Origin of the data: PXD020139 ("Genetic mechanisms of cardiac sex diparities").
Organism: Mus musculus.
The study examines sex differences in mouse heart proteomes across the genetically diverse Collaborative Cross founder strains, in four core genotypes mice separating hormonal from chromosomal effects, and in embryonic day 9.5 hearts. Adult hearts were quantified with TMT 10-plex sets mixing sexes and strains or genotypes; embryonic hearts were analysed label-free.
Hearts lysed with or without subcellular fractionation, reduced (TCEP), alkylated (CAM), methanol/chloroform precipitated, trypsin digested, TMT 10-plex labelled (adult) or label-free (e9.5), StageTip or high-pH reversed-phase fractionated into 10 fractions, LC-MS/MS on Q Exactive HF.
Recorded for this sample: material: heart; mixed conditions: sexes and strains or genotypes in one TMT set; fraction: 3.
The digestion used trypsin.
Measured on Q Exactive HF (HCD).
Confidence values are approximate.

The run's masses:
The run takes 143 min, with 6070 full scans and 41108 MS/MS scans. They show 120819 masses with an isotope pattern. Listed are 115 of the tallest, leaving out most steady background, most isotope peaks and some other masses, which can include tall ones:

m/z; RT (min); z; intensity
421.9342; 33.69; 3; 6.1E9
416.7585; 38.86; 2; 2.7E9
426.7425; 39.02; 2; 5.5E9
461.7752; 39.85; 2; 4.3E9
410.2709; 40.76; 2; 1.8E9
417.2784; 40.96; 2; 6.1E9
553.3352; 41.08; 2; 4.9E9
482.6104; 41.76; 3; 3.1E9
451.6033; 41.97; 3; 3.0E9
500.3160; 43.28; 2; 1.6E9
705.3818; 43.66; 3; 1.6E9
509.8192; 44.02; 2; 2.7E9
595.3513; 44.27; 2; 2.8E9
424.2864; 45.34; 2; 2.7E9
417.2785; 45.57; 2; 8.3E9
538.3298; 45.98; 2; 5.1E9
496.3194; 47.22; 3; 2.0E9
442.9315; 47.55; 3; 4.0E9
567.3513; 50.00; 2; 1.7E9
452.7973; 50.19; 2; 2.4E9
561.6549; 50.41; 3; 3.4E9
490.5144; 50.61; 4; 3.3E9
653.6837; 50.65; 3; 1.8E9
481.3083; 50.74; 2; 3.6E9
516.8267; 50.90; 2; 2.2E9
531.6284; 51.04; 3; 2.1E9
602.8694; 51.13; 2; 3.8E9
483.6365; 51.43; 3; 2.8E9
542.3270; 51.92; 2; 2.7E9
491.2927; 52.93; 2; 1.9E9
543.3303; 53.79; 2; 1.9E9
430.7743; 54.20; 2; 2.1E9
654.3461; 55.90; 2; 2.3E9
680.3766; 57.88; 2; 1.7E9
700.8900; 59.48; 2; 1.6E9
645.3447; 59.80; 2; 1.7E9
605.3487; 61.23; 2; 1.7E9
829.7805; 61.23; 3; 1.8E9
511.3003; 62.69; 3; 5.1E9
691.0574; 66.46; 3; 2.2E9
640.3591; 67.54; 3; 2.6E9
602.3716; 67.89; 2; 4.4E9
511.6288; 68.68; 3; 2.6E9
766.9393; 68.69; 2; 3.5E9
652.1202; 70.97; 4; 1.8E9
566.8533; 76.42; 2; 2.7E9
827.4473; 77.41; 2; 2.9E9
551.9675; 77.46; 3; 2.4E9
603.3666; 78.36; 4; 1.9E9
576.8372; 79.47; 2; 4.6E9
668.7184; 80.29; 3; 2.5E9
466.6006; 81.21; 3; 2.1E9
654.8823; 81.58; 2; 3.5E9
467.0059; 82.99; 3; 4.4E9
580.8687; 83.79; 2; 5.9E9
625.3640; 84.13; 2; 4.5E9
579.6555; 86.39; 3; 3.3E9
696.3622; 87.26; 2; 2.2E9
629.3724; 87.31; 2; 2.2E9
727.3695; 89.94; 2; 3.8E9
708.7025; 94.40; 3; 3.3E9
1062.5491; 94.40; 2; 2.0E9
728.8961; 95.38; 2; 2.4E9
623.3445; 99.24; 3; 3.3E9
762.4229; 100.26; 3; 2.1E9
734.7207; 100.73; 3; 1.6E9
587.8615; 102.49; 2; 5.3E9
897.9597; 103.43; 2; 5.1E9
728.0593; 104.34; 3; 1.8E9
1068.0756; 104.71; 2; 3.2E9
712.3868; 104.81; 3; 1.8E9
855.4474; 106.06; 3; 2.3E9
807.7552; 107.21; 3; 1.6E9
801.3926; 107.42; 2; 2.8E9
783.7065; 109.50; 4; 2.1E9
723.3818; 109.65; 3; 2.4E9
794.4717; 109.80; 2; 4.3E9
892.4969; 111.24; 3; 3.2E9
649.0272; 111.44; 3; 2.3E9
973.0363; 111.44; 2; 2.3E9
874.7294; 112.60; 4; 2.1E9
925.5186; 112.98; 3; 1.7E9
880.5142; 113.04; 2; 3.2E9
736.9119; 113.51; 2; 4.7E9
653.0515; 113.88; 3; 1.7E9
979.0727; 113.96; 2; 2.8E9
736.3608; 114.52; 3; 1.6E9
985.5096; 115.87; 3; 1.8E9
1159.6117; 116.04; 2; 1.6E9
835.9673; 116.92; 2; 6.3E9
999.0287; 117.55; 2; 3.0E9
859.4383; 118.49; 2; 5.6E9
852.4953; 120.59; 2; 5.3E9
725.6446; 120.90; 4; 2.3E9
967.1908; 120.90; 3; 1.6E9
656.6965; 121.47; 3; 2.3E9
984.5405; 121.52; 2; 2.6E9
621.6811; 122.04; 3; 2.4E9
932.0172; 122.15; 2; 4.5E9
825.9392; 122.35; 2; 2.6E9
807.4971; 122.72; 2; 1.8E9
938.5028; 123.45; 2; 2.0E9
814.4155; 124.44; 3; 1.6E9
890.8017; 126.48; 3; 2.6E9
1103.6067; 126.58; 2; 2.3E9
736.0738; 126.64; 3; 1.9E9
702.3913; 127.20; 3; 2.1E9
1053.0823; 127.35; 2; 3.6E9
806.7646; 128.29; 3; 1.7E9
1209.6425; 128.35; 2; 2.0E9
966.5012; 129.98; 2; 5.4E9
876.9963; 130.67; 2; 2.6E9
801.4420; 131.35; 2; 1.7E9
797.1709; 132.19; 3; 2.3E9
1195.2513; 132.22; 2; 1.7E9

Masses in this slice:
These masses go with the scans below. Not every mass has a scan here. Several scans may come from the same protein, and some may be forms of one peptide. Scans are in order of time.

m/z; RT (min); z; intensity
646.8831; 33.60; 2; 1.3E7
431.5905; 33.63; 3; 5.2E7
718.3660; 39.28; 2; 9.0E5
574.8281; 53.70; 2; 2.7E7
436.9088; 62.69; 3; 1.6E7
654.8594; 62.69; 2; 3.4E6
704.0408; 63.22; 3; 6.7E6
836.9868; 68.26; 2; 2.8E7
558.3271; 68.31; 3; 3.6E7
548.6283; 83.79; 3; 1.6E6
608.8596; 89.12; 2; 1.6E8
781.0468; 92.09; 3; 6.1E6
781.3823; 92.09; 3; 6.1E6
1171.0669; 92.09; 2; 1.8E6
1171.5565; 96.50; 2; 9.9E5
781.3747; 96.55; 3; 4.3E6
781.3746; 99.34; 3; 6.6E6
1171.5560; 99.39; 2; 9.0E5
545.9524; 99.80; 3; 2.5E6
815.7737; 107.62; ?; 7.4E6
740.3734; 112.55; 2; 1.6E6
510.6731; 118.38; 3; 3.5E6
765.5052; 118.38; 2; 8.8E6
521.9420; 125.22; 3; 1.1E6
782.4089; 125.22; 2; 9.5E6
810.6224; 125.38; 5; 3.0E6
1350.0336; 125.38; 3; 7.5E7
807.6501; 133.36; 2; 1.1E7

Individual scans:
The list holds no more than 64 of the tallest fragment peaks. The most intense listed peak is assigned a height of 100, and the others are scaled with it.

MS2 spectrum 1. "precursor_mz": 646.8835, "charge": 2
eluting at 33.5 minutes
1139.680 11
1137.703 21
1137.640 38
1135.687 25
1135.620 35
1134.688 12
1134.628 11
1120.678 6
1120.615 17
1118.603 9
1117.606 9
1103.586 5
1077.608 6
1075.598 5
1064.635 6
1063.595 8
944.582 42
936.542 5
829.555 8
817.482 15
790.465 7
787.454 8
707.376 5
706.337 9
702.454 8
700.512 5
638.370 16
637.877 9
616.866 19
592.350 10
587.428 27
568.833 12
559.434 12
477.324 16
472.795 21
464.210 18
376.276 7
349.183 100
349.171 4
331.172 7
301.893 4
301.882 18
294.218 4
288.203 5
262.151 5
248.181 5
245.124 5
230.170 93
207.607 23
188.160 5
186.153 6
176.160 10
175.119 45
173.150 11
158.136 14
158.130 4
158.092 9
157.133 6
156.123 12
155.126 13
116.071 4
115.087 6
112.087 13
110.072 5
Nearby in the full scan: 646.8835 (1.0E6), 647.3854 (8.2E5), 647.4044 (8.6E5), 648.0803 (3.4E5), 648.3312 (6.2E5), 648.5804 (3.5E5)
Peptide matches:
1. (tmt)-K(tmt)LEDSSR (confidence 99%)
From: Desmoplakin (Dsp, E9Q557)
Assigned peaks: 175.12 -> y1 +R, 262.15 -> y2 +S, 349.18 -> y3 +S, 464.21 -> y4 +D, 706.34 -> y6 +LE, 587.43 -> b1 +(tmt)-K(tmt), 700.51 -> b2 +L, 829.56 -> b3 +E, 944.58 -> b4 +D, 472.80 -> b4(2+), 158.09 -> y1-NH3, 245.12 -> y2-NH3, 331.17 -> y3-H2O, 559.43 -> a1, 637.88 -> precursor-H2O(2+), 638.37 -> precursor-NH3(2+), 112.09 -> Imm-R-NH3, 230.17 -> intact tag

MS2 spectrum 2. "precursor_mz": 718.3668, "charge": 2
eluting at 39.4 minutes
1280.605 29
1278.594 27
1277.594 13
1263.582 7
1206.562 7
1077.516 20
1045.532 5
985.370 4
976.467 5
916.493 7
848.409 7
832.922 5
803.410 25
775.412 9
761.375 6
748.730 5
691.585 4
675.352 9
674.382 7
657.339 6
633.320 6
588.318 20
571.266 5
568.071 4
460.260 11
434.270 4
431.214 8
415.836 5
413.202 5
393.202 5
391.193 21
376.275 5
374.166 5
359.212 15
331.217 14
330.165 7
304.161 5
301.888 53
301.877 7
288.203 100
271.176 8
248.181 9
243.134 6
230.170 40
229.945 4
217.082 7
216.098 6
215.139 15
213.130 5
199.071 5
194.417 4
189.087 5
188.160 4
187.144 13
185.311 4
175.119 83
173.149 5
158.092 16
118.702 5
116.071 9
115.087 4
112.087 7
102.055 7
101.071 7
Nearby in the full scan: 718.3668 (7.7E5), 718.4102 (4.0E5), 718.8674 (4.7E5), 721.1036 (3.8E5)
Peptide matches:
1. (tmt)-ETQSQLESER (confidence 99%)
From: Desmoplakin (Dsp, E9Q557)
Assigned peaks: 175.12 -> y1 +R, 304.16 -> y2 +E, 391.19 -> y3 +S, 633.32 -> y5 +LE, 761.38 -> y6 +Q, 848.41 -> y7 +S, 976.47 -> y8 +Q, 1077.52 -> y9 +T, 359.21 -> b1 +(tmt)-E, 460.26 -> b2 +T, 588.32 -> b3 +Q, 675.35 -> b4 +S, 803.41 -> b5 +Q, 916.49 -> b6 +L, 1045.53 -> b7 +E, 158.09 -> y1-NH3, 374.17 -> y3-NH3, 657.34 -> b4-H2O, 331.22 -> a1, 775.41 -> a5, 330.17 -> int LES, 101.07 -> Imm-Q, 102.06 -> Imm-E, 112.09 -> Imm-R-NH3, 230.17 -> intact tag

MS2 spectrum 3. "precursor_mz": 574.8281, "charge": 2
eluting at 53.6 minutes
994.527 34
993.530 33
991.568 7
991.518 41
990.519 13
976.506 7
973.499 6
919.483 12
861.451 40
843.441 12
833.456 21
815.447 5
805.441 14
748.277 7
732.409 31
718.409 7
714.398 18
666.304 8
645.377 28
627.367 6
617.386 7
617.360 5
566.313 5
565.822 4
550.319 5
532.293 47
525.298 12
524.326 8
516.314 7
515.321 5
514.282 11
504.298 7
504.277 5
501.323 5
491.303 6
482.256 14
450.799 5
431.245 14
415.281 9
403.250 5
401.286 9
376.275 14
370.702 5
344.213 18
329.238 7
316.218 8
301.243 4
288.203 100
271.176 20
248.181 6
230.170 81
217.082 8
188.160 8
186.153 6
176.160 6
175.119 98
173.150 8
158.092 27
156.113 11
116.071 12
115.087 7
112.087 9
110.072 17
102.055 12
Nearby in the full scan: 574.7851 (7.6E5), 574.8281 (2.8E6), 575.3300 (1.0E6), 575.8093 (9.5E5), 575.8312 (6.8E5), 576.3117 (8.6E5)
Peptide matches:
1. (tmt)-NSTISELR (confidence 99%)
From: Desmoplakin (Dsp, E9Q557)
Assigned peaks: 175.12 -> y1 +R, 288.20 -> y2 +L, 504.28 -> y4 +SE, 617.36 -> y5 +I, 718.41 -> y6 +T, 805.44 -> y7 +S, 344.21 -> b1 +(tmt)-N, 431.25 -> b2 +S, 532.29 -> b3 +T, 645.38 -> b4 +I, 732.41 -> b5 +S, 861.45 -> b6 +E, 158.09 -> y1-NH3, 271.18 -> y2-NH3, 514.28 -> b3-H2O, 627.37 -> b4-H2O, 714.40 -> b5-H2O, 843.44 -> b6-H2O, 316.22 -> a1, 403.25 -> a2, 504.30 -> a3, 617.39 -> a4, 833.46 -> a6, 565.82 -> precursor-H2O(2+), 566.31 -> precursor-NH3(2+), 217.08 -> int SE, 102.06 -> Imm-E, 112.09 -> Imm-R-NH3, 230.17 -> intact tag

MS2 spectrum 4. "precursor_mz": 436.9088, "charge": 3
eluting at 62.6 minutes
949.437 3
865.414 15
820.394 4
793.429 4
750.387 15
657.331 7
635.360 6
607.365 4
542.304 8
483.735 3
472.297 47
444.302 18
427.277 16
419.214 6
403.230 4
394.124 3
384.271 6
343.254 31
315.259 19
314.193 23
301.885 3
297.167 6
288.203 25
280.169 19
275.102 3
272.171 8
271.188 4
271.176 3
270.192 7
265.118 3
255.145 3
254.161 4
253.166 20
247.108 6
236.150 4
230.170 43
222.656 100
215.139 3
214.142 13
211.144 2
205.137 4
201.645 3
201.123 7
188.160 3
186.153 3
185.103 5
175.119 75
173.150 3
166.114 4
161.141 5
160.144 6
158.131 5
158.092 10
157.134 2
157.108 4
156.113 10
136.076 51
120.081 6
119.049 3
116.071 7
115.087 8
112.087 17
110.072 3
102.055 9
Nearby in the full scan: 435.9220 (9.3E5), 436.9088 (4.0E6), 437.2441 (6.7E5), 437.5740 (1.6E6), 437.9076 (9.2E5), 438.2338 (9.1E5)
Peptide matches:
1. (tmt)-LEYDDLRR (confidence 99%)
From: Desmoplakin (Dsp, E9Q557)
Assigned peaks: 175.12 -> y1 +R, 166.11 -> y2(2+) +R, 444.30 -> y3 +L, 222.66 -> y3(2+), 280.17 -> y4(2+) +D, 419.21 -> y6(2+) +YD, 483.74 -> y7(2+) +E, 343.25 -> b1 +(tmt)-L, 472.30 -> b2 +E, 635.36 -> b3 +Y, 750.39 -> b4 +D, 865.41 -> b5 +D, 157.11 -> y1-H2O, 158.09 -> y1-NH3, 314.19 -> y2-NH3, 427.28 -> y3-NH3, 214.14 -> y3-NH3(2+), 542.30 -> y4-NH3, 657.33 -> y5-NH3, 820.39 -> y6-NH3, 949.44 -> y7-NH3, 315.26 -> a1, 607.37 -> a3, 270.19 -> int LR, 394.12 -> int YDD, 102.06 -> Imm-E, 112.09 -> Imm-R-NH3, 136.08 -> Imm-Y, 230.17 -> intact tag

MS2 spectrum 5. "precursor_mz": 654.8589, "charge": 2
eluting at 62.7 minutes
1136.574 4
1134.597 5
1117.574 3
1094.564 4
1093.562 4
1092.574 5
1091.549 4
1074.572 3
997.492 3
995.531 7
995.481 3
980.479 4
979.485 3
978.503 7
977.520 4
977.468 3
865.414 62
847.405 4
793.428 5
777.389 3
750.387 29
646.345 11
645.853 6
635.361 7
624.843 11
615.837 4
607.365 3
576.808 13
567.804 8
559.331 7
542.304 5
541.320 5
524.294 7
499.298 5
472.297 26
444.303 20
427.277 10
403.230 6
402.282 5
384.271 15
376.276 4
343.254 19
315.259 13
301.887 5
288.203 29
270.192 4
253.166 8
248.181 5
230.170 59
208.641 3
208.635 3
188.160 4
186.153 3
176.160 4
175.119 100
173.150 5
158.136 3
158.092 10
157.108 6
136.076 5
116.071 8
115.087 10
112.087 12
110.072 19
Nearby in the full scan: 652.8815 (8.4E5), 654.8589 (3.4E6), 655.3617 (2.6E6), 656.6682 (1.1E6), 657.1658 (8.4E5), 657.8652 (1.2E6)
Same neutral mass as scan 4, in a different charge state and at about the same time. Recurring here: scan 4's b1, b2, b3, b4, b5, y1 and y3.
Peptide matches:
1. (tmt)-LEYDDLRR (confidence 99%)
From: Desmoplakin (Dsp, E9Q557)
Assigned peaks: 175.12 -> y1 +R, 444.30 -> y3 +LR, 559.33 -> y4 +D, 343.25 -> b1 +(tmt)-L, 472.30 -> b2 +E, 635.36 -> b3 +Y, 750.39 -> b4 +D, 865.41 -> b5 +D, 978.50 -> b6 +L, 1134.60 -> b7 +R, 567.80 -> b7(2+), 157.11 -> y1-H2O, 158.09 -> y1-NH3, 427.28 -> y3-NH3, 541.32 -> y4-H2O, 542.30 -> y4-NH3, 847.41 -> b5-H2O, 1117.57 -> b7-NH3, 315.26 -> a1, 607.37 -> a3, 645.85 -> precursor-H2O(2+), 646.35 -> precursor-NH3(2+), 270.19 -> int LR, 112.09 -> Imm-R-NH3, 136.08 -> Imm-Y, 230.17 -> intact tag

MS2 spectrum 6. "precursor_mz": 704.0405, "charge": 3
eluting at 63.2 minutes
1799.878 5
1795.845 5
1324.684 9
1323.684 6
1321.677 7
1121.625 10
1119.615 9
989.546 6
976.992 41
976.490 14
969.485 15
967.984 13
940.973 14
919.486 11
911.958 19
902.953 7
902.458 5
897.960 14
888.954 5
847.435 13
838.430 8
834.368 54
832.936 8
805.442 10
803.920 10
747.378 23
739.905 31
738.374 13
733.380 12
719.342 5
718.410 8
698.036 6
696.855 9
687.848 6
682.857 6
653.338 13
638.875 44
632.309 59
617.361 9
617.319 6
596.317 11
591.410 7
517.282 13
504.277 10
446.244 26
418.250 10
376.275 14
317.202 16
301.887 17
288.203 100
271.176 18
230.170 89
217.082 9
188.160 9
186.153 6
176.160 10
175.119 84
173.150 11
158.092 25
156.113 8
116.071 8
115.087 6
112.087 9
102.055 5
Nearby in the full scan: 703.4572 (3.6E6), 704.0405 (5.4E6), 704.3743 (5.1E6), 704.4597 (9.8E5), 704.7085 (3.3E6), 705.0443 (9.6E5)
Compared with scan 3, the neutral mass is about 961.46 Da heavier. The peaks in common include that scan's y1, y2, y4, y5, y6 and y7.
Peptide matches:
1. (tmt)-SEADSDK(tmt)NSTISELR (confidence 99%)
From: Desmoplakin (Dsp, E9Q557)
Assigned peaks: 175.12 -> y1 +R, 288.20 -> y2 +L, 504.28 -> y4 +SE, 617.36 -> y5 +I, 718.41 -> y6 +T, 805.44 -> y7 +S, 919.49 -> y8 +N, 638.88 -> y9(2+) +K(tmt), 739.91 -> y11(2+) +SD, 832.94 -> y13(2+) +AD, 317.20 -> b1 +(tmt)-S, 446.24 -> b2 +E, 517.28 -> b3 +A, 632.31 -> b4 +D, 719.34 -> b5 +S, 834.37 -> b6 +D, 596.32 -> b7(2+) +K(tmt), 653.34 -> b8(2+) +N, 696.86 -> b9(2+) +S, 747.38 -> b10(2+) +T, 803.92 -> b11(2+) +I, 847.44 -> b12(2+) +S, 911.96 -> b13(2+) +E, 158.09 -> y1-NH3, 271.18 -> y2-NH3, 902.46 -> y8-NH3, 687.85 -> b9-H2O(2+), 738.37 -> b10-H2O(2+), 838.43 -> b12-H2O(2+), 902.95 -> b13-H2O(2+), 418.25 -> a2, 698.04 -> precursor-H2O(3+), 217.08 -> int SE, 102.06 -> Imm-E, 112.09 -> Imm-R-NH3, 230.17 -> intact tag

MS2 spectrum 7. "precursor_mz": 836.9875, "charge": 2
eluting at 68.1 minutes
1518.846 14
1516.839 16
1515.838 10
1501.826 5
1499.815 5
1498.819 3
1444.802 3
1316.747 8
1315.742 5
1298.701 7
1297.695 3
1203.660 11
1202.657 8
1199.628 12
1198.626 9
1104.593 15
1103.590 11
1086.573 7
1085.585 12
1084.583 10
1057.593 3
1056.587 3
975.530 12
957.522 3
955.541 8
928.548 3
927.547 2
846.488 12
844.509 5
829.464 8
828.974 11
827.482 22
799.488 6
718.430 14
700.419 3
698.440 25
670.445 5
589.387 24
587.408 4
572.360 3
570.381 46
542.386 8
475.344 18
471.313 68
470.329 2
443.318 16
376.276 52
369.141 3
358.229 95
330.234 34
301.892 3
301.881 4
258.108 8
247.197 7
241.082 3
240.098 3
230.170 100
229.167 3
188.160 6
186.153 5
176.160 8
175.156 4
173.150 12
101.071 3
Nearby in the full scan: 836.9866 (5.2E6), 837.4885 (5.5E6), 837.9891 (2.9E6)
Peptide matches:
1. (tmt)-QLVQEQENVK(tmt) (confidence 99%)
From: Desmoplakin (Dsp, E9Q557)
Assigned peaks: 376.28 -> y1 +K(tmt), 475.34 -> y2 +V, 589.39 -> y3 +N, 718.43 -> y4 +E, 846.49 -> y5 +Q, 975.53 -> y6 +E, 1103.59 -> y7 +Q, 1202.66 -> y8 +V, 1315.74 -> y9 +L, 358.23 -> b1 +(tmt)-Q, 471.31 -> b2 +L, 570.38 -> b3 +V, 698.44 -> b4 +Q, 827.48 -> b5 +E, 955.54 -> b6 +Q, 1084.58 -> b7 +E, 1198.63 -> b8 +N, 1297.70 -> b9 +V, 572.36 -> y3-NH3, 700.42 -> y4-H2O, 829.46 -> y5-NH3, 957.52 -> y6-H2O, 1085.59 -> y7-H2O, 330.23 -> a1, 443.32 -> a2, 542.39 -> a3, 670.45 -> a4, 799.49 -> a5, 927.55 -> a6, 1056.59 -> a7, 240.10 -> int QE-H2O, 258.11 -> int QE, 101.07 -> Imm-Q, 230.17 -> intact tag, 1057.59 -> a7 iso1, 1104.59 -> y7 iso1, 1199.63 -> b8 iso1, 1203.66 -> y8 iso1, 1316.75 -> y9 iso1

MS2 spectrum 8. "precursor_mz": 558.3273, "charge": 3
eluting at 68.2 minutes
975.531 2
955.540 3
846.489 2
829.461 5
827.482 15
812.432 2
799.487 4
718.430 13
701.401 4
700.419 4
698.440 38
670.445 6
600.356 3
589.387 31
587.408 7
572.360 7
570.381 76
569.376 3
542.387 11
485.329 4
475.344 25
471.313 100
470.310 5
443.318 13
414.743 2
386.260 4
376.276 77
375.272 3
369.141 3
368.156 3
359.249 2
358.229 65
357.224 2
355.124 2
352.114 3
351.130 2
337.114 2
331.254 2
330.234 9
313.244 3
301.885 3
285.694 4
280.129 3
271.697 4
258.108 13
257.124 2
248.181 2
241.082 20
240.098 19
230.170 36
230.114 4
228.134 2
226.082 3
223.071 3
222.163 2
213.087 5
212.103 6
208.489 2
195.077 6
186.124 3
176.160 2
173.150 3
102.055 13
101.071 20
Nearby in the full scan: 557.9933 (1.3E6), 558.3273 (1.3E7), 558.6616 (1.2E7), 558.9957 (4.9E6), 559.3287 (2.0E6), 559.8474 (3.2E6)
Same neutral mass as scan 7, in a different charge state and at about the same time. Shared peaks include that scan's b5, b6, y1, y2, y3, y4, y5 and y6.
Peptide matches:
1. (tmt)-QLVQEQENVK(tmt) (confidence 99%)
From: Desmoplakin (Dsp, E9Q557)
Assigned peaks: 376.28 -> y1 +K(tmt), 475.34 -> y2 +V, 589.39 -> y3 +N, 718.43 -> y4 +E, 846.49 -> y5 +Q, 975.53 -> y6 +E, 358.23 -> b1 +(tmt)-Q, 471.31 -> b2 +L, 570.38 -> b3 +V, 698.44 -> b4 +Q, 827.48 -> b5 +E, 955.54 -> b6 +Q, 359.25 -> y1-NH3, 572.36 -> y3-NH3, 700.42 -> y4-H2O, 701.40 -> y4-NH3, 829.46 -> y5-NH3, 414.74 -> y5-H2O(2+), 330.23 -> a1, 443.32 -> a2, 542.39 -> a3, 670.45 -> a4, 799.49 -> a5, 228.13 -> int VQ, 230.11 -> int QE-CO, 240.10 -> int QE-H2O, 258.11 -> int QE, 101.07 -> Imm-Q, 102.06 -> Imm-E, 230.17 -> intact tag

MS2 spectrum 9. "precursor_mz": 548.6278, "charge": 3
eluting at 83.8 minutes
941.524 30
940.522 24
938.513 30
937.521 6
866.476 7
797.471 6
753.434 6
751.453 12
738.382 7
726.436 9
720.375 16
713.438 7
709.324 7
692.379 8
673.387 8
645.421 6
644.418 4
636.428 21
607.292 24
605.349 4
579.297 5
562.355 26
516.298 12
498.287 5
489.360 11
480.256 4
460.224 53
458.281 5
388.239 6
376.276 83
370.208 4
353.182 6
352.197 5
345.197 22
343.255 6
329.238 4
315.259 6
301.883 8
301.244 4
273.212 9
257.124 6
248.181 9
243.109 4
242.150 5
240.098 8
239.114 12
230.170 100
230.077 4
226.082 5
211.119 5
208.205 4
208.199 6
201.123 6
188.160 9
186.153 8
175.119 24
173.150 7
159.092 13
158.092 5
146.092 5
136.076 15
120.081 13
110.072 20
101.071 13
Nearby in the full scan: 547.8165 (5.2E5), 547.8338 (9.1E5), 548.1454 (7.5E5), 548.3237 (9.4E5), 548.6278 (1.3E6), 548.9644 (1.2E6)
Peptide matches:
1. QQIQNDLNQWK(tmt) (confidence 75%)
From: Desmoplakin (Dsp, E9Q557), if the peptide is right
Assigned peaks: 376.28 -> y1 +K(tmt), 562.36 -> y2 +W, 257.12 -> b2 +QQ, 370.21 -> b3 +I, 673.39 -> y3-NH3, 239.11 -> b2-H2O, 240.10 -> b2-NH3, 352.20 -> b3-H2O, 353.18 -> b3-NH3, 480.26 -> b4-H2O, 709.32 -> b6-H2O, 101.07 -> a1, 159.09 -> Imm-W, 230.17 -> intact tag

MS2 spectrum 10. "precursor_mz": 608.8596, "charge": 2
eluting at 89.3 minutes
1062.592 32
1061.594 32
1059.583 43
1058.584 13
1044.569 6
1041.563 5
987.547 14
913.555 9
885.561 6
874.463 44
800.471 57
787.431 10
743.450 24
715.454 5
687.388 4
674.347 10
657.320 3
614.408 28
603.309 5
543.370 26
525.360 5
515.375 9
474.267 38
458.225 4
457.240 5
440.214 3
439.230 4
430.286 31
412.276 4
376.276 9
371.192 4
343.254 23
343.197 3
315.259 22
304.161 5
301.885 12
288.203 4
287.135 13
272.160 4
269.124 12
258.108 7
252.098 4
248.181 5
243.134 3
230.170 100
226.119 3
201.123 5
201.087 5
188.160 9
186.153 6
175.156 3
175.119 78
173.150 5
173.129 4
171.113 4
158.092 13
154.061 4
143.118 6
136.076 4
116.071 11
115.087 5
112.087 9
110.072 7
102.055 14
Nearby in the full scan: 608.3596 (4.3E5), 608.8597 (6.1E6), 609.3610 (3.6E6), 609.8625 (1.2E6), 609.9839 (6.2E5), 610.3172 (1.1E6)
Peptide matches:
1. (tmt)-ISIAEGIER (confidence 99%)
From: Desmoplakin (Dsp, E9Q557)
Assigned peaks: 175.12 -> y1 +R, 304.16 -> y2 +E, 474.27 -> y4 +GI, 603.31 -> y5 +E, 674.35 -> y6 +A, 787.43 -> y7 +I, 874.46 -> y8 +S, 343.25 -> b1 +(tmt)-I, 430.29 -> b2 +S, 543.37 -> b3 +I, 614.41 -> b4 +A, 743.45 -> b5 +E, 800.47 -> b6 +G, 913.56 -> b7 +I, 158.09 -> y1-NH3, 287.14 -> y2-NH3, 457.24 -> y4-NH3, 657.32 -> y6-NH3, 412.28 -> b2-H2O, 525.36 -> b3-H2O, 315.26 -> a1, 515.38 -> a3, 715.45 -> a5, 885.56 -> a7, 143.12 -> int GI-CO, 171.11 -> int GI, 173.13 -> int SI-CO, 201.09 -> int AE, 201.12 -> int SI, 243.13 -> int IE, 258.11 -> int AEG, 272.16 -> int SIA, 371.19 -> int IAEG, 102.06 -> Imm-E, 112.09 -> Imm-R-NH3, 230.17 -> intact tag

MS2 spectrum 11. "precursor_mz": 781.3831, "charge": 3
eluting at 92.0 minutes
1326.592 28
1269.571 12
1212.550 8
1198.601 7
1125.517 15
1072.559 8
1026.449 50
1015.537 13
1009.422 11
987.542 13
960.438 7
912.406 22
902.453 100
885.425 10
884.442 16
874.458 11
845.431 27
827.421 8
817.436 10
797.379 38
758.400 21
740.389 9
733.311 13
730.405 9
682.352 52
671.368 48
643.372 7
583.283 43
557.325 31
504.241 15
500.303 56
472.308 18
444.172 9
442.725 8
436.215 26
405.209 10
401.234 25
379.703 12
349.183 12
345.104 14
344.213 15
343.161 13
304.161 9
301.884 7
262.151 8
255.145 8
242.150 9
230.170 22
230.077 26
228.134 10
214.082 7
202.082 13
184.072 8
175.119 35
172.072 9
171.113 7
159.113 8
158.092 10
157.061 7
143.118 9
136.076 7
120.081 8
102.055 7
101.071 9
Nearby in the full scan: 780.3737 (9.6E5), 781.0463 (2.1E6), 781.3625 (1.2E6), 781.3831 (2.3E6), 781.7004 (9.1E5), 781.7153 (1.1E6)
Peptide matches:
1. (tmt)-NGVGNSSGLGGSVNDDVFSSSR with an M+1 precursor (confidence 99%)
From: Desmoplakin (Dsp, E9Q557)
Assigned peaks: 175.12 -> y1 +R, 262.15 -> y2 +S, 349.18 -> y3 +S, 436.22 -> y4 +S, 583.28 -> y5 +F, 682.35 -> y6 +V, 797.38 -> y7 +D, 912.41 -> y8 +D, 1026.45 -> y9 +N, 1125.52 -> y10 +V, 1212.55 -> y11 +S, 1269.57 -> y12 +G, 1326.59 -> y13 +G, 344.21 -> b1 +(tmt)-N, 401.23 -> b2 +G, 500.30 -> b3 +V, 557.33 -> b4 +G, 671.37 -> b5 +N, 758.40 -> b6 +S, 845.43 -> b7 +S, 902.45 -> b8 +G, 1015.54 -> b9 +L, 1072.56 -> b10 +G, 158.09 -> y1-NH3, 1009.42 -> y9-NH3, 740.39 -> b6-H2O, 827.42 -> b7-H2O, 884.44 -> b8-H2O, 885.43 -> b8-NH3, 1198.60 -> b12-H2O, 472.31 -> a3, 643.37 -> a5, 730.41 -> a6, 817.44 -> a7, 874.46 -> a8, 987.54 -> a9, 143.12 -> int GL-CO, 171.11 -> int GL, 172.07 -> int GN, 184.07 -> int NS-H2O, 202.08 -> int NS, 228.13 -> int GLG, 230.08 -> int ND, 345.10 -> int NDD, 444.17 -> int VNDD, 120.08 -> Imm-F, 230.17 -> intact tag

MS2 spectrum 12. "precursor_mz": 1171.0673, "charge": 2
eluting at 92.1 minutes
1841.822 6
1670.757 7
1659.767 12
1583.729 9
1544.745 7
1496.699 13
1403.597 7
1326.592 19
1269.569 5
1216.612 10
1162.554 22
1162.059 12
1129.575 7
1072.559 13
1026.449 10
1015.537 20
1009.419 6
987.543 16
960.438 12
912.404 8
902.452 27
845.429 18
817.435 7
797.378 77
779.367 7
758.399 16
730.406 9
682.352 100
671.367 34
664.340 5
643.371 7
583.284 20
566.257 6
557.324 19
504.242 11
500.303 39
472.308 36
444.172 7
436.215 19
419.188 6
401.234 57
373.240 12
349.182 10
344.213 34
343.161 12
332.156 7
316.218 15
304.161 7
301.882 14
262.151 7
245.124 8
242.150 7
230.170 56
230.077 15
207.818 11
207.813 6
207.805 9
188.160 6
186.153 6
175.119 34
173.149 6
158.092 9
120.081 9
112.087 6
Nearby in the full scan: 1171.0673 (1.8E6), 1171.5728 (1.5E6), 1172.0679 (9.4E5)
Peptide matches:
1. (tmt)-NGVGNSSGLGGSVNDDVFSSSR (confidence 99%)
From: Desmoplakin (Dsp, E9Q557)
Assigned peaks: 175.12 -> y1 +R, 262.15 -> y2 +S, 349.18 -> y3 +S, 436.22 -> y4 +S, 583.28 -> y5 +F, 682.35 -> y6 +V, 797.38 -> y7 +D, 912.40 -> y8 +D, 1026.45 -> y9 +N, 1269.57 -> y12 +GSV, 1326.59 -> y13 +G, 1496.70 -> y15 +GL, 1583.73 -> y16 +S, 1670.76 -> y17 +S, 1841.82 -> y19 +GN, 344.21 -> b1 +(tmt)-N, 401.23 -> b2 +G, 500.30 -> b3 +V, 557.32 -> b4 +G, 671.37 -> b5 +N, 758.40 -> b6 +S, 845.43 -> b7 +S, 902.45 -> b8 +G, 1015.54 -> b9 +L, 1072.56 -> b10 +G, 1129.58 -> b11 +G, 1216.61 -> b12 +S, 1544.75 -> b15 +VND, 1659.77 -> b16 +D, 158.09 -> y1-NH3, 245.12 -> y2-NH3, 332.16 -> y3-NH3, 419.19 -> y4-NH3, 566.26 -> y5-NH3, 664.34 -> y6-H2O, 779.37 -> y7-H2O, 1009.42 -> y9-NH3, 316.22 -> a1, 373.24 -> a2, 472.31 -> a3, 643.37 -> a5, 730.41 -> a6, 817.44 -> a7, 987.54 -> a9, 1162.06 -> precursor-H2O(2+), 1162.55 -> precursor-NH3(2+), 230.08 -> int ND, 444.17 -> int VNDD, 112.09 -> Imm-R-NH3, 120.08 -> Imm-F, 230.17 -> intact tag

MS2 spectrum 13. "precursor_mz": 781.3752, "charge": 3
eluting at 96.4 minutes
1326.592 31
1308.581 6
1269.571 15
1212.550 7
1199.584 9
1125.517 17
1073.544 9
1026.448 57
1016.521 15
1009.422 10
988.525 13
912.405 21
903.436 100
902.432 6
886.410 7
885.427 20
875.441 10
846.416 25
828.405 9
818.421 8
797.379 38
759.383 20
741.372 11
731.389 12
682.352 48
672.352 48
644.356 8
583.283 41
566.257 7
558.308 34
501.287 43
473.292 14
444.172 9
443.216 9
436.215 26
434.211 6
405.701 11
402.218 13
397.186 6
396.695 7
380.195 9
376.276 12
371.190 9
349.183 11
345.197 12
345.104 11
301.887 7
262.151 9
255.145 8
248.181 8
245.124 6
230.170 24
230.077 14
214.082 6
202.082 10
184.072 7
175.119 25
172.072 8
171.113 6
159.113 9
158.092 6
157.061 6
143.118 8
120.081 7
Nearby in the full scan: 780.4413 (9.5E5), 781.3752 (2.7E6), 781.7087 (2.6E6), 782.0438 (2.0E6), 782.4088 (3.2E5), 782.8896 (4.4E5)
Relative to scan 12, this peptide measures about 0.98 Da heavier. The peaks in common include scan 12's y4, y5, y6, y7, y8, y9, y12 and y13. Shifted by that mass: scan 12's b1 to 345.20, b2 to 402.22, b3 to 501.29, b4 to 558.31, b5 to 672.35.
Peptide matches:
1. (tmt)-N(deam)GVGNSSGLGGSVNDDVFSSSR (confidence 99%)
From: Desmoplakin (Dsp, E9Q557)
Assigned peaks: 175.12 -> y1 +R, 262.15 -> y2 +S, 349.18 -> y3 +S, 436.22 -> y4 +S, 583.28 -> y5 +F, 682.35 -> y6 +V, 797.38 -> y7 +D, 912.41 -> y8 +D, 1026.45 -> y9 +N, 1125.52 -> y10 +V, 1212.55 -> y11 +S, 1269.57 -> y12 +G, 1326.59 -> y13 +G, 345.20 -> b1 +(tmt)-N(deam), 402.22 -> b2 +G, 501.29 -> b3 +V, 558.31 -> b4 +G, 672.35 -> b5 +N, 759.38 -> b6 +S, 846.42 -> b7 +S, 903.44 -> b8 +G, 1016.52 -> b9 +L, 1073.54 -> b10 +G, 158.09 -> y1-NH3, 245.12 -> y2-NH3, 566.26 -> y5-NH3, 1009.42 -> y9-NH3, 1308.58 -> y13-H2O, 741.37 -> b6-H2O, 828.41 -> b7-H2O, 885.43 -> b8-H2O, 886.41 -> b8-NH3, 1199.58 -> b12-H2O, 473.29 -> a3, 644.36 -> a5, 731.39 -> a6, 818.42 -> a7, 875.44 -> a8, 988.53 -> a9, 143.12 -> int GL-CO, 171.11 -> int GL, 172.07 -> int GN, 184.07 -> int NS-H2O, 202.08 -> int NS, 230.08 -> int ND, 345.10 -> int NDD, 444.17 -> int VNDD, 120.08 -> Imm-F, 230.17 -> intact tag

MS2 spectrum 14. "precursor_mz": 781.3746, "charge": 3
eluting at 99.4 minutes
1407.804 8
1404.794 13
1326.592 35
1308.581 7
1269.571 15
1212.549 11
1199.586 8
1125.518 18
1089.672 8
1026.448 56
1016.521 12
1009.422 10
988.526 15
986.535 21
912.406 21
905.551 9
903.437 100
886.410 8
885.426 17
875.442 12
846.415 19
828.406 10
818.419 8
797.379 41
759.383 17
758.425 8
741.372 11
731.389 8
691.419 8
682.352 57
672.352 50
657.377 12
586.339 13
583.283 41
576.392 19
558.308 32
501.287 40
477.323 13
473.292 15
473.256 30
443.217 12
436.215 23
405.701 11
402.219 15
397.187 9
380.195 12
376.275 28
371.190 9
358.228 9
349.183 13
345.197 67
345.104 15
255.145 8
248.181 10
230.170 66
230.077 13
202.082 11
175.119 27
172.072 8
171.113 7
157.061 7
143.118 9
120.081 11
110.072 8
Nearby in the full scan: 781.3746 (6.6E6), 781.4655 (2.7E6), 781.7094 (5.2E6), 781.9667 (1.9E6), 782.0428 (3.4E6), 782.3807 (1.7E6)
Same precursor as scan 13, but 3 min later. The peaks in common include that scan's y6, y7, y8, y9, y10, y11, y12 and y13.
Peptide matches:
1. (tmt)-N(deam)GVGNSSGLGGSVNDDVFSSSR (confidence 99%)
From: Desmoplakin (Dsp, E9Q557)
Assigned peaks: 175.12 -> y1 +R, 349.18 -> y3 +SS, 436.22 -> y4 +S, 583.28 -> y5 +F, 682.35 -> y6 +V, 797.38 -> y7 +D, 912.41 -> y8 +D, 1026.45 -> y9 +N, 1125.52 -> y10 +V, 1212.55 -> y11 +S, 1269.57 -> y12 +G, 1326.59 -> y13 +G, 345.20 -> b1 +(tmt)-N(deam), 402.22 -> b2 +G, 501.29 -> b3 +V, 558.31 -> b4 +G, 672.35 -> b5 +N, 759.38 -> b6 +S, 846.42 -> b7 +S, 903.44 -> b8 +G, 1016.52 -> b9 +L, 1009.42 -> y9-NH3, 1308.58 -> y13-H2O, 741.37 -> b6-H2O, 828.41 -> b7-H2O, 885.43 -> b8-H2O, 886.41 -> b8-NH3, 1199.59 -> b12-H2O, 473.29 -> a3, 731.39 -> a6, 818.42 -> a7, 875.44 -> a8, 988.53 -> a9, 143.12 -> int GL-CO, 171.11 -> int GL, 172.07 -> int GN, 202.08 -> int NS, 230.08 -> int ND, 345.10 -> int NDD, 120.08 -> Imm-F, 230.17 -> intact tag

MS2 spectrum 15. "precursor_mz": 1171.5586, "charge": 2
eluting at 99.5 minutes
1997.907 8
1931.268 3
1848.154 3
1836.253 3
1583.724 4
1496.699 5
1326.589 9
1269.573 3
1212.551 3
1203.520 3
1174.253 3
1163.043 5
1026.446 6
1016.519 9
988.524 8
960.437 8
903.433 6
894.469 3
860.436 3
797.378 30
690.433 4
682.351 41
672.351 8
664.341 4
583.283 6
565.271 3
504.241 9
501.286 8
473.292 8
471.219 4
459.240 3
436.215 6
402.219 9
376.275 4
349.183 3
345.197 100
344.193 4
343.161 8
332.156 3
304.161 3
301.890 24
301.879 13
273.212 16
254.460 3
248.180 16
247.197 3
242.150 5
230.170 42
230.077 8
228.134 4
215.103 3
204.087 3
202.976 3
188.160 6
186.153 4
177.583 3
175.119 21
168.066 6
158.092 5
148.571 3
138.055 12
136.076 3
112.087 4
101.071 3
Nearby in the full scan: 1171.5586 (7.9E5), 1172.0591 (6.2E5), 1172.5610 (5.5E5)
The same neutral mass as scan 14, in a different charge state and at about the same time. The peaks in common include that scan's y4, y5, y6, y7, y9, y11, y12 and y13.
Peptide matches:
1. (tmt)-N(deam)GVGNSSGLGGSVNDDVFSSSR (confidence 99%)
From: Desmoplakin (Dsp, E9Q557)
Assigned peaks: 175.12 -> y1 +R, 349.18 -> y3 +SS, 436.22 -> y4 +S, 583.28 -> y5 +F, 682.35 -> y6 +V, 797.38 -> y7 +D, 1026.45 -> y9 +ND, 1212.55 -> y11 +SV, 1269.57 -> y12 +G, 1326.59 -> y13 +G, 1496.70 -> y15 +GL, 1583.72 -> y16 +S, 1997.91 -> y21, 345.20 -> b1 +(tmt)-N(deam), 402.22 -> b2 +G, 501.29 -> b3 +V, 672.35 -> b5 +GN, 903.43 -> b8 +SSG, 1016.52 -> b9 +L, 158.09 -> y1-NH3, 332.16 -> y3-NH3, 565.27 -> y5-H2O, 664.34 -> y6-H2O, 473.29 -> a3, 988.52 -> a9, 1163.04 -> precursor-NH3(2+), 215.10 -> int DV, 228.13 -> int GLG, 230.08 -> int ND, 112.09 -> Imm-R-NH3, 230.17 -> intact tag

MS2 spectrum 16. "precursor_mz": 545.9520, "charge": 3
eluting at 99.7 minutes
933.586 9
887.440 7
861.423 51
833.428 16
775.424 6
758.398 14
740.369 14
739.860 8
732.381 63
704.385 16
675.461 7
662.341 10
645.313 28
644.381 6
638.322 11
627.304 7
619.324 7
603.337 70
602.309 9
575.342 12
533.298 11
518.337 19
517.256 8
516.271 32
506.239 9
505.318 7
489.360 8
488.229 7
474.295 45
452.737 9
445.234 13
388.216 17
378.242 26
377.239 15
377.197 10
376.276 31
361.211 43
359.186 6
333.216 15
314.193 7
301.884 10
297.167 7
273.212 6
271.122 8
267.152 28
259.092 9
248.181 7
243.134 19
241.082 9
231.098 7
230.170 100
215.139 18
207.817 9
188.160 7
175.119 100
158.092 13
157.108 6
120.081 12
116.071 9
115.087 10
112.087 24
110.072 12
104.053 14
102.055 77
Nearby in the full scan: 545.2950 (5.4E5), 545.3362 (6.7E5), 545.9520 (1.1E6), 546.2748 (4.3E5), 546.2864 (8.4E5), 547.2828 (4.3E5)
Peptide matches:
1. (tmt)-MLEEELEAMRR (confidence 99%)
From: Desmoplakin (Dsp, E9Q557)
Assigned peaks: 175.12 -> y1 +R, 533.30 -> y4 +AMR, 267.15 -> y4(2+), 662.34 -> y5 +E, 775.42 -> y6 +L, 388.22 -> y6(2+), 452.74 -> y7(2+) +E, 517.26 -> y8(2+) +E, 638.32 -> y10(2+) +LE, 361.21 -> b1 +(tmt)-M, 474.30 -> b2 +L, 603.34 -> b3 +E, 732.38 -> b4 +E, 861.42 -> b5 +E, 157.11 -> y1-H2O, 158.09 -> y1-NH3, 314.19 -> y2-NH3, 445.23 -> y3-NH3, 516.27 -> y4-NH3, 645.31 -> y5-NH3, 758.40 -> y6-NH3, 887.44 -> y7-NH3, 333.22 -> a1, 575.34 -> a3, 704.39 -> a4, 833.43 -> a5, 215.14 -> int LE-CO, 231.10 -> int EE-CO, 241.08 -> int EE-H2O, 243.13 -> int LE, 259.09 -> int EE, 359.19 -> int AMR, 488.23 -> int EAMR, 102.06 -> Imm-E, 104.05 -> Imm-M, 112.09 -> Imm-R-NH3, 230.17 -> intact tag

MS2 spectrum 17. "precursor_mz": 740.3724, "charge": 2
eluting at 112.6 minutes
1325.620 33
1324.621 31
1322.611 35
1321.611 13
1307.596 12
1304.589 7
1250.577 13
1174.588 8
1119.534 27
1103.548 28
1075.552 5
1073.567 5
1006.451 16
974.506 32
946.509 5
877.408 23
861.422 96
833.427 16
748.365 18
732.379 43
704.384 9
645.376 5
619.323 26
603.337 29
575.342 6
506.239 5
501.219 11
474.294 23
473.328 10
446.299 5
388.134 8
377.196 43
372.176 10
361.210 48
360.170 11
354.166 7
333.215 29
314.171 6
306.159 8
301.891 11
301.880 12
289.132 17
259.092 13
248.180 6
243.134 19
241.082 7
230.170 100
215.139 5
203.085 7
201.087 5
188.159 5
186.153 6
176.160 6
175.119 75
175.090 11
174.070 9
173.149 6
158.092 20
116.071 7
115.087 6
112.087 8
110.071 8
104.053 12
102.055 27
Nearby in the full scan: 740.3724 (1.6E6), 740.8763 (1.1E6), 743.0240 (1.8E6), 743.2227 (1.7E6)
Relative to scan 16, this peptide measures about 156.10 Da lighter. Recurring here: scan 16's b1, b2, b3, b4, b5 and y1. Moved by the same mass: scan 16's y4 to 377.20 (y3 here), y5 to 506.24 (y4 here), y6 to 619.32 (y5 here).
Peptide matches:
1. (tmt)-MLEEELEAMR (confidence 99%)
From: Desmoplakin (Dsp, E9Q557)
Assigned peaks: 175.12 -> y1 +R, 306.16 -> y2 +M, 377.20 -> y3 +A, 506.24 -> y4 +E, 619.32 -> y5 +L, 748.37 -> y6 +E, 877.41 -> y7 +E, 1006.45 -> y8 +E, 1119.53 -> y9 +L, 361.21 -> b1 +(tmt)-M, 474.29 -> b2 +L, 603.34 -> b3 +E, 732.38 -> b4 +E, 861.42 -> b5 +E, 974.51 -> b6 +L, 1103.55 -> b7 +E, 1174.59 -> b8 +A, 158.09 -> y1-NH3, 289.13 -> y2-NH3, 360.17 -> y3-NH3, 333.22 -> a1, 446.30 -> a2, 575.34 -> a3, 704.38 -> a4, 833.43 -> a5, 946.51 -> a6, 1075.55 -> a7, 175.09 -> int AM-CO, 201.09 -> int EA, 203.09 -> int AM, 215.14 -> int LE-CO, 241.08 -> int EE-H2O, 243.13 -> int LE, 259.09 -> int EE, 314.17 -> int LEA, 354.17 -> int LEE-H2O, 372.18 -> int LEE, 388.13 -> int EEE, 501.22 -> int LEEE, 102.06 -> Imm-E, 104.05 -> Imm-M, 112.09 -> Imm-R-NH3, 230.17 -> intact tag

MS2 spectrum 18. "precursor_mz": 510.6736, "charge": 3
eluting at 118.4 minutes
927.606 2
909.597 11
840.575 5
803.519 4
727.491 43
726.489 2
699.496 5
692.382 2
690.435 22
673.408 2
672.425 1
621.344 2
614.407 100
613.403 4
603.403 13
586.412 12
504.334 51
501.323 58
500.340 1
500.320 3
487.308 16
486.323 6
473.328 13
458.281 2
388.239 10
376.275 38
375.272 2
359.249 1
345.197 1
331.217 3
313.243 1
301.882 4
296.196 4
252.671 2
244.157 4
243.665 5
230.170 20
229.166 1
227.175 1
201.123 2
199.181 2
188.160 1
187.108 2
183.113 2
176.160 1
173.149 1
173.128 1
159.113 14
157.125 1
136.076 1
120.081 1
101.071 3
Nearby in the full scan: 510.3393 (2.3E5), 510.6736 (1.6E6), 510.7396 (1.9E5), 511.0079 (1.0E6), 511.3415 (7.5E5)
Peptide matches:
1. (tmt)-TGLLLLSVQK(tmt) (confidence 99%)
From: Desmoplakin (Dsp, E9Q557)
Assigned peaks: 376.28 -> y1 +K(tmt), 504.33 -> y2 +Q, 252.67 -> y2(2+), 603.40 -> y3 +V, 690.44 -> y4 +S, 803.52 -> y5 +L, 331.22 -> b1 +(tmt)-T, 388.24 -> b2 +G, 501.32 -> b3 +L, 614.41 -> b4 +L, 727.49 -> b5 +L, 840.58 -> b6 +L, 927.61 -> b7 +S, 359.25 -> y1-NH3, 486.32 -> y2-H2O, 487.31 -> y2-NH3, 244.16 -> y2-NH3(2+), 672.43 -> y4-H2O, 673.41 -> y4-NH3, 909.60 -> b7-H2O, 473.33 -> a3, 586.41 -> a4, 699.50 -> a5, 159.11 -> int SV-CO, 173.13 -> int LS-CO, 183.11 -> int LS-H2O, 187.11 -> int SV, 199.18 -> int LL-CO, 201.12 -> int LS, 227.18 -> int LL, 101.07 -> Imm-Q, 230.17 -> intact tag

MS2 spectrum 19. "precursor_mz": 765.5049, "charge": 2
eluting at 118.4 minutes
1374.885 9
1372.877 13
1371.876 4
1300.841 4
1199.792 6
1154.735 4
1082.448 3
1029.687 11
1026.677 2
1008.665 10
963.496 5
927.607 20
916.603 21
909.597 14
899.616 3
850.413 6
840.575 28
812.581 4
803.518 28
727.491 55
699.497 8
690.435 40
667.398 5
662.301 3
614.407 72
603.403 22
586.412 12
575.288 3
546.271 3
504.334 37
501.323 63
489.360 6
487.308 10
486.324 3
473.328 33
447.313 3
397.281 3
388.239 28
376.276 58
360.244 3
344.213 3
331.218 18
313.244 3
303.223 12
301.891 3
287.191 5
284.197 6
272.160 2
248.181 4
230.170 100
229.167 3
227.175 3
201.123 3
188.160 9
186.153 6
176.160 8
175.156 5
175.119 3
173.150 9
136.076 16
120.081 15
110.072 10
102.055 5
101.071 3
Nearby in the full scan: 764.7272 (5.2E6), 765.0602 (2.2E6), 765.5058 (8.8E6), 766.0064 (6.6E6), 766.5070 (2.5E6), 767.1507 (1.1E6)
The same neutral mass as scan 18, in a different charge state and at about the same time. The peaks in common include scan 18's b5, b6, b7, y1, y2, y3, y4 and y5.
Peptide matches:
1. (tmt)-TGLLLLSVQK(tmt) (confidence 99%)
From: Desmoplakin (Dsp, E9Q557)
Assigned peaks: 376.28 -> y1 +K(tmt), 504.33 -> y2 +Q, 603.40 -> y3 +V, 690.44 -> y4 +S, 803.52 -> y5 +L, 916.60 -> y6 +L, 1029.69 -> y7 +L, 1199.79 -> y9 +GL, 331.22 -> b1 +(tmt)-T, 388.24 -> b2 +G, 501.32 -> b3 +L, 614.41 -> b4 +L, 727.49 -> b5 +L, 840.58 -> b6 +L, 927.61 -> b7 +S, 1026.68 -> b8 +V, 1154.74 -> b9 +Q, 486.32 -> y2-H2O, 487.31 -> y2-NH3, 909.60 -> b7-H2O, 1008.67 -> b8-H2O, 303.22 -> a1, 360.24 -> a2, 473.33 -> a3, 586.41 -> a4, 699.50 -> a5, 812.58 -> a6, 899.62 -> a7, 201.12 -> int LS, 227.18 -> int LL, 284.20 -> int GLL, 397.28 -> int GLLL, 101.07 -> Imm-Q, 230.17 -> intact tag

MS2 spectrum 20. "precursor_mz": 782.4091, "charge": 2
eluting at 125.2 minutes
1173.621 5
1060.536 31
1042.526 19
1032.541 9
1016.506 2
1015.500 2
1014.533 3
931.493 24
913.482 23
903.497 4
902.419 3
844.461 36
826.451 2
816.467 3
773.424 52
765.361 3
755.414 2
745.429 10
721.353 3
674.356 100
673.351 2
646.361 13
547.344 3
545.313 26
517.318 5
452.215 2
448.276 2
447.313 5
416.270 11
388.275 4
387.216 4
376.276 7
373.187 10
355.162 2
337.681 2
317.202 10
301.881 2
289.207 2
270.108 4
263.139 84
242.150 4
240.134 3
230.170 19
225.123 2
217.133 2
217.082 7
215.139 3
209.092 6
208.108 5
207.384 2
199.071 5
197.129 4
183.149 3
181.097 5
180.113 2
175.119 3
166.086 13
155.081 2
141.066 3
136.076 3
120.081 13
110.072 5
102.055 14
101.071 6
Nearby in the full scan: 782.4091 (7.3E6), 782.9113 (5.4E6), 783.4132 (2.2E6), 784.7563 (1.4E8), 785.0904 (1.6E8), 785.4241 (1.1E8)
Peptide matches:
1. (tmt)-SVEEVASEIQPF (confidence 99%)
From: Desmoplakin (Dsp, E9Q557)
Assigned peaks: 166.09 -> y1 +F, 263.14 -> y2 +P, 317.20 -> b1 +(tmt)-S, 416.27 -> b2 +V, 545.31 -> b3 +E, 674.36 -> b4 +E, 773.42 -> b5 +V, 844.46 -> b6 +A, 931.49 -> b7 +S, 1060.54 -> b8 +E, 1173.62 -> b9 +I, 373.19 -> y3-H2O, 755.41 -> b5-H2O, 826.45 -> b6-H2O, 913.48 -> b7-H2O, 1042.53 -> b8-H2O, 289.21 -> a1, 388.28 -> a2, 517.32 -> a3, 646.36 -> a4, 745.43 -> a5, 816.47 -> a6, 903.50 -> a7, 1032.54 -> a8, 199.07 -> int SE-H2O, 217.08 -> int SE, 242.15 -> int IQ, 101.07 -> Imm-Q, 102.06 -> Imm-E, 120.08 -> Imm-F, 230.17 -> intact tag

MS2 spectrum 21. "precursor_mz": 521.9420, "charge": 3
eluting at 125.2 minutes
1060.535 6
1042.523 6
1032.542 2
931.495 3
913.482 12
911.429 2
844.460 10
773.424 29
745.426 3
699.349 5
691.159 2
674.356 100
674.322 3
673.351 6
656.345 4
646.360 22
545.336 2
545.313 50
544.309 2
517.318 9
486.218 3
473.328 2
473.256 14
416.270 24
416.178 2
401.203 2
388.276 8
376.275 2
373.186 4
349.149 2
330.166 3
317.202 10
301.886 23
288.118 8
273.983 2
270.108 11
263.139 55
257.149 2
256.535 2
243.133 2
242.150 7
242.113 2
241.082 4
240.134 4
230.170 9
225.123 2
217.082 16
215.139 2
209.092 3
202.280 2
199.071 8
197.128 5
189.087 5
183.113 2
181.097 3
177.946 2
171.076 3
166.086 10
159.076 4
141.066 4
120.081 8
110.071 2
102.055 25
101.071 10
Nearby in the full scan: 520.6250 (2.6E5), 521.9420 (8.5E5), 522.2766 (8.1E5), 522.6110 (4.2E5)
The same neutral mass as scan 20, in a different charge state and at about the same time. The peaks in common include scan 20's b3, b4, b5, b6, b7, b8, y1 and y2.
Peptide matches:
1. (tmt)-SVEEVASEIQPF (confidence 99%)
From: Desmoplakin (Dsp, E9Q557)
Assigned peaks: 166.09 -> y1 +F, 263.14 -> y2 +P, 317.20 -> b1 +(tmt)-S, 416.27 -> b2 +V, 545.31 -> b3 +E, 674.36 -> b4 +E, 773.42 -> b5 +V, 844.46 -> b6 +A, 931.50 -> b7 +S, 1060.54 -> b8 +E, 373.19 -> y3-H2O, 656.35 -> b4-H2O, 913.48 -> b7-H2O, 1042.52 -> b8-H2O, 388.28 -> a2, 517.32 -> a3, 646.36 -> a4, 745.43 -> a5, 1032.54 -> a8, 141.07 -> int AS-H2O, 159.08 -> int AS, 189.09 -> int SE-CO, 199.07 -> int SE-H2O, 215.14 -> int EI-CO, 217.08 -> int SE, 225.12 -> int EI-H2O, 242.15 -> int IQ, 243.13 -> int EI, 270.11 -> int ASE-H2O, 288.12 -> int ASE, 330.17 -> int SEI, 401.20 -> int ASEI, 101.07 -> Imm-Q, 102.06 -> Imm-E, 120.08 -> Imm-F, 230.17 -> intact tag

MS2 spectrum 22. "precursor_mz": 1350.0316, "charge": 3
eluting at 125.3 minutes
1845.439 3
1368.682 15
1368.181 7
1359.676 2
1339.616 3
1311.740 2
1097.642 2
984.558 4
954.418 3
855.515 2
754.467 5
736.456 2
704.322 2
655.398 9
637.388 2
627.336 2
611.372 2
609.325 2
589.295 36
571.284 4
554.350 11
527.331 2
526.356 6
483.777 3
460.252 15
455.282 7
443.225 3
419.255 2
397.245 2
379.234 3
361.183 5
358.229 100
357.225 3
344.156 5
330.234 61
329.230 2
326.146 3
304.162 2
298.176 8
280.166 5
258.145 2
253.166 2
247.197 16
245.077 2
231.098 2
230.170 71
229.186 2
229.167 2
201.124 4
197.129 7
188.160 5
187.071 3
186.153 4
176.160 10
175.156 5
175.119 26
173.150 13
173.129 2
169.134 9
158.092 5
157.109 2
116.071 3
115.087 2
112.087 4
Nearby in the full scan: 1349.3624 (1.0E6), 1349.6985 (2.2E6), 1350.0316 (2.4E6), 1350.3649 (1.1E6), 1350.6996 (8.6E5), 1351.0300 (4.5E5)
Peptide matches:
1. (tmt)-QPVTVTELVDSGILRPSTVNELESGQISYDEVGER with an M+2 precursor (confidence 70%)
2. (tmt)-QPVTVTELVDSGILRPSTVN(deam)ELESGQISYDEVGER with an M+1 precursor (confidence 25%)
From: Desmoplakin (Dsp, E9Q557)
Assigned peaks, assuming the first: 175.12 -> y1 +R, 304.16 -> y2 +E, 361.18 -> y3 +G, 460.25 -> y4 +V, 589.30 -> y5 +E, 704.32 -> y6 +D, 954.42 -> y8 +SY, 1339.62 -> y12, 1368.18 -> y25(2+), 358.23 -> b1 +(tmt)-Q, 455.28 -> b2 +P, 554.35 -> b3 +V, 655.40 -> b4 +T, 754.47 -> b5 +V, 855.52 -> b6 +T, 984.56 -> b7 +E, 1097.64 -> b8 +L, 1311.74 -> b10 +VD, 157.11 -> y1-H2O, 158.09 -> y1-NH3, 344.16 -> y3-NH3, 443.23 -> y4-NH3, 571.28 -> y5-H2O, 1359.68 -> y25-NH3(2+), 637.39 -> b4-H2O, 736.46 -> b5-H2O, 330.23 -> a1, 526.36 -> a3, 169.13 -> int PV-CO, 173.13 -> int VT-CO, 187.07 -> int GE, 197.13 -> int PV, 201.12 -> int VT, 231.10 -> int TE, 245.08 -> int DE, 258.15 -> int SGI, 280.17 -> int PVT-H2O, 298.18 -> int PVT, 397.25 -> int PVTV, 627.34 -> int PVTVTE, 112.09 -> Imm-R-NH3, 230.17 -> intact tag, 1368.68 -> y25(2+) iso1

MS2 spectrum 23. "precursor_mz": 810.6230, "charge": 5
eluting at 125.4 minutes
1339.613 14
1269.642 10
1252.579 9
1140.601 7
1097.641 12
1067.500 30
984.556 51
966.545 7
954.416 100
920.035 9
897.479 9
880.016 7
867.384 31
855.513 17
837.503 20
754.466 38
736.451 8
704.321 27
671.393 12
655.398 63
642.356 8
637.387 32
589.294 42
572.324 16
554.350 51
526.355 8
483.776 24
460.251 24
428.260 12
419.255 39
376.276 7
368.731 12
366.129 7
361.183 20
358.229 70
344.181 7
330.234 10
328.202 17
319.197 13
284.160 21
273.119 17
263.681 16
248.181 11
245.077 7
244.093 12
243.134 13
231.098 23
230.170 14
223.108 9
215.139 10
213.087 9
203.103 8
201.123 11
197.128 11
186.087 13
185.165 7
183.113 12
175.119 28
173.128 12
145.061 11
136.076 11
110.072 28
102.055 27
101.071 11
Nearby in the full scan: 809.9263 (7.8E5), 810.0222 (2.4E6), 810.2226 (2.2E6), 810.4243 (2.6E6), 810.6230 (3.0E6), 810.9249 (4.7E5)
Peptide matches:
1. (tmt)-QPVTVTELVDSGILRPSTVNELESGQISYDEVGER with an M+3 precursor (confidence 85%)
2. (tmt)-QPVTVTELVDSGILRPSTVN(deam)ELESGQISYDEVGER with an M+2 precursor (confidence 10%)
From: Desmoplakin (Dsp, E9Q557)
Assigned peaks, assuming the first: 175.12 -> y1 +R, 361.18 -> y3 +GE, 460.25 -> y4 +V, 589.29 -> y5 +E, 704.32 -> y6 +D, 867.38 -> y7 +Y, 954.42 -> y8 +S, 1067.50 -> y9 +I, 1252.58 -> y11 +GQ, 1339.61 -> y12 +S, 358.23 -> b1 +(tmt)-Q, 554.35 -> b3 +PV, 655.40 -> b4 +T, 754.47 -> b5 +V, 855.51 -> b6 +T, 984.56 -> b7 +E, 1097.64 -> b8 +L, 637.39 -> b4-H2O, 736.45 -> b5-H2O, 837.50 -> b6-H2O, 966.55 -> b7-H2O, 330.23 -> a1, 526.36 -> a3, 145.06 -> int SG, 173.13 -> int VT-CO, 183.11 -> int VT-H2O, 186.09 -> int GQ, 197.13 -> int PV, 201.12 -> int VT, 203.10 -> int TE-CO, 213.09 -> int TE-H2O, 215.14 -> int EL-CO, 231.10 -> int TE, 243.13 -> int EL, 244.09 -> int NE, 245.08 -> int DE, 273.12 -> int SGQ, 344.18 -> int TEL, 366.13 -> int SYD, 101.07 -> Imm-Q, 102.06 -> Imm-E, 136.08 -> Imm-Y, 230.17 -> intact tag

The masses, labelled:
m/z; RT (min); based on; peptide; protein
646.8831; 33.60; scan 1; (tmt)-K(tmt)LEDSSR; Dsp
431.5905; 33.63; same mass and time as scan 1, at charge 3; (tmt)-K(tmt)LEDSSR; Dsp
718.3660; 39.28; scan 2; (tmt)-ETQSQLESER; Dsp
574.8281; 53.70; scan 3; (tmt)-NSTISELR; Dsp
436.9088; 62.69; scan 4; (tmt)-LEYDDLRR; Dsp
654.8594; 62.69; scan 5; (tmt)-LEYDDLRR; Dsp
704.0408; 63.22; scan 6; (tmt)-SEADSDK(tmt)NSTISELR; Dsp
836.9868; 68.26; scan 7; (tmt)-QLVQEQENVK(tmt); Dsp
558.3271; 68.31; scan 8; (tmt)-QLVQEQENVK(tmt); Dsp
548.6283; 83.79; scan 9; QQIQNDLNQWK(tmt) (uncertain); Dsp, if the peptide is right
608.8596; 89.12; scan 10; (tmt)-ISIAEGIER; Dsp
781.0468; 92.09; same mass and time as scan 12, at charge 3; (tmt)-NGVGNSSGLGGSVNDDVFSSSR; Dsp
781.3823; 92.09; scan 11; (tmt)-NGVGNSSGLGGSVNDDVFSSSR with an M+1 precursor; Dsp
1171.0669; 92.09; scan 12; (tmt)-NGVGNSSGLGGSVNDDVFSSSR; Dsp
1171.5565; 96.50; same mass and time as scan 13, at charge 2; (tmt)-N(deam)GVGNSSGLGGSVNDDVFSSSR; Dsp
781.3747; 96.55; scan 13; (tmt)-N(deam)GVGNSSGLGGSVNDDVFSSSR; Dsp
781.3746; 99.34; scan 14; (tmt)-N(deam)GVGNSSGLGGSVNDDVFSSSR; Dsp
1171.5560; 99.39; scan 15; (tmt)-N(deam)GVGNSSGLGGSVNDDVFSSSR; Dsp
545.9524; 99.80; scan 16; (tmt)-MLEEELEAMRR; Dsp
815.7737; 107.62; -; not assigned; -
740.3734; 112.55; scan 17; (tmt)-MLEEELEAMR; Dsp
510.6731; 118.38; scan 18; (tmt)-TGLLLLSVQK(tmt); Dsp
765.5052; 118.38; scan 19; (tmt)-TGLLLLSVQK(tmt); Dsp
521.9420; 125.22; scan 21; (tmt)-SVEEVASEIQPF; Dsp
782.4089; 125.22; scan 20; (tmt)-SVEEVASEIQPF; Dsp
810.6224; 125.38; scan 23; (tmt)-QPVTVTELVDSGILRPSTVNELESGQISYDEVGER with an M+3 precursor; Dsp
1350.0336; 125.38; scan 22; (tmt)-QPVTVTELVDSGILRPSTVNELESGQISYDEVGER with an M+2 precursor (uncertain); Dsp
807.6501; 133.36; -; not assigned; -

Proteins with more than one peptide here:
- Scans 1, 2, 3, 4, 5, 6, 7, 8, 10, 11, 12, 13, 14, 15, 16, 17, 18, 19, 20, 21, 22 and 23: 13 peptides of Desmoplakin (Dsp, E9Q557). These scans cover residues 1605-1615, 1679-1688, 1741-1748, 1751-1765, 1928-1944, 2012-2023, 2208-2217, 2227-2261, 2577-2598 and 2643-2651 of its 2883 residues. Scan 9 may belong here too.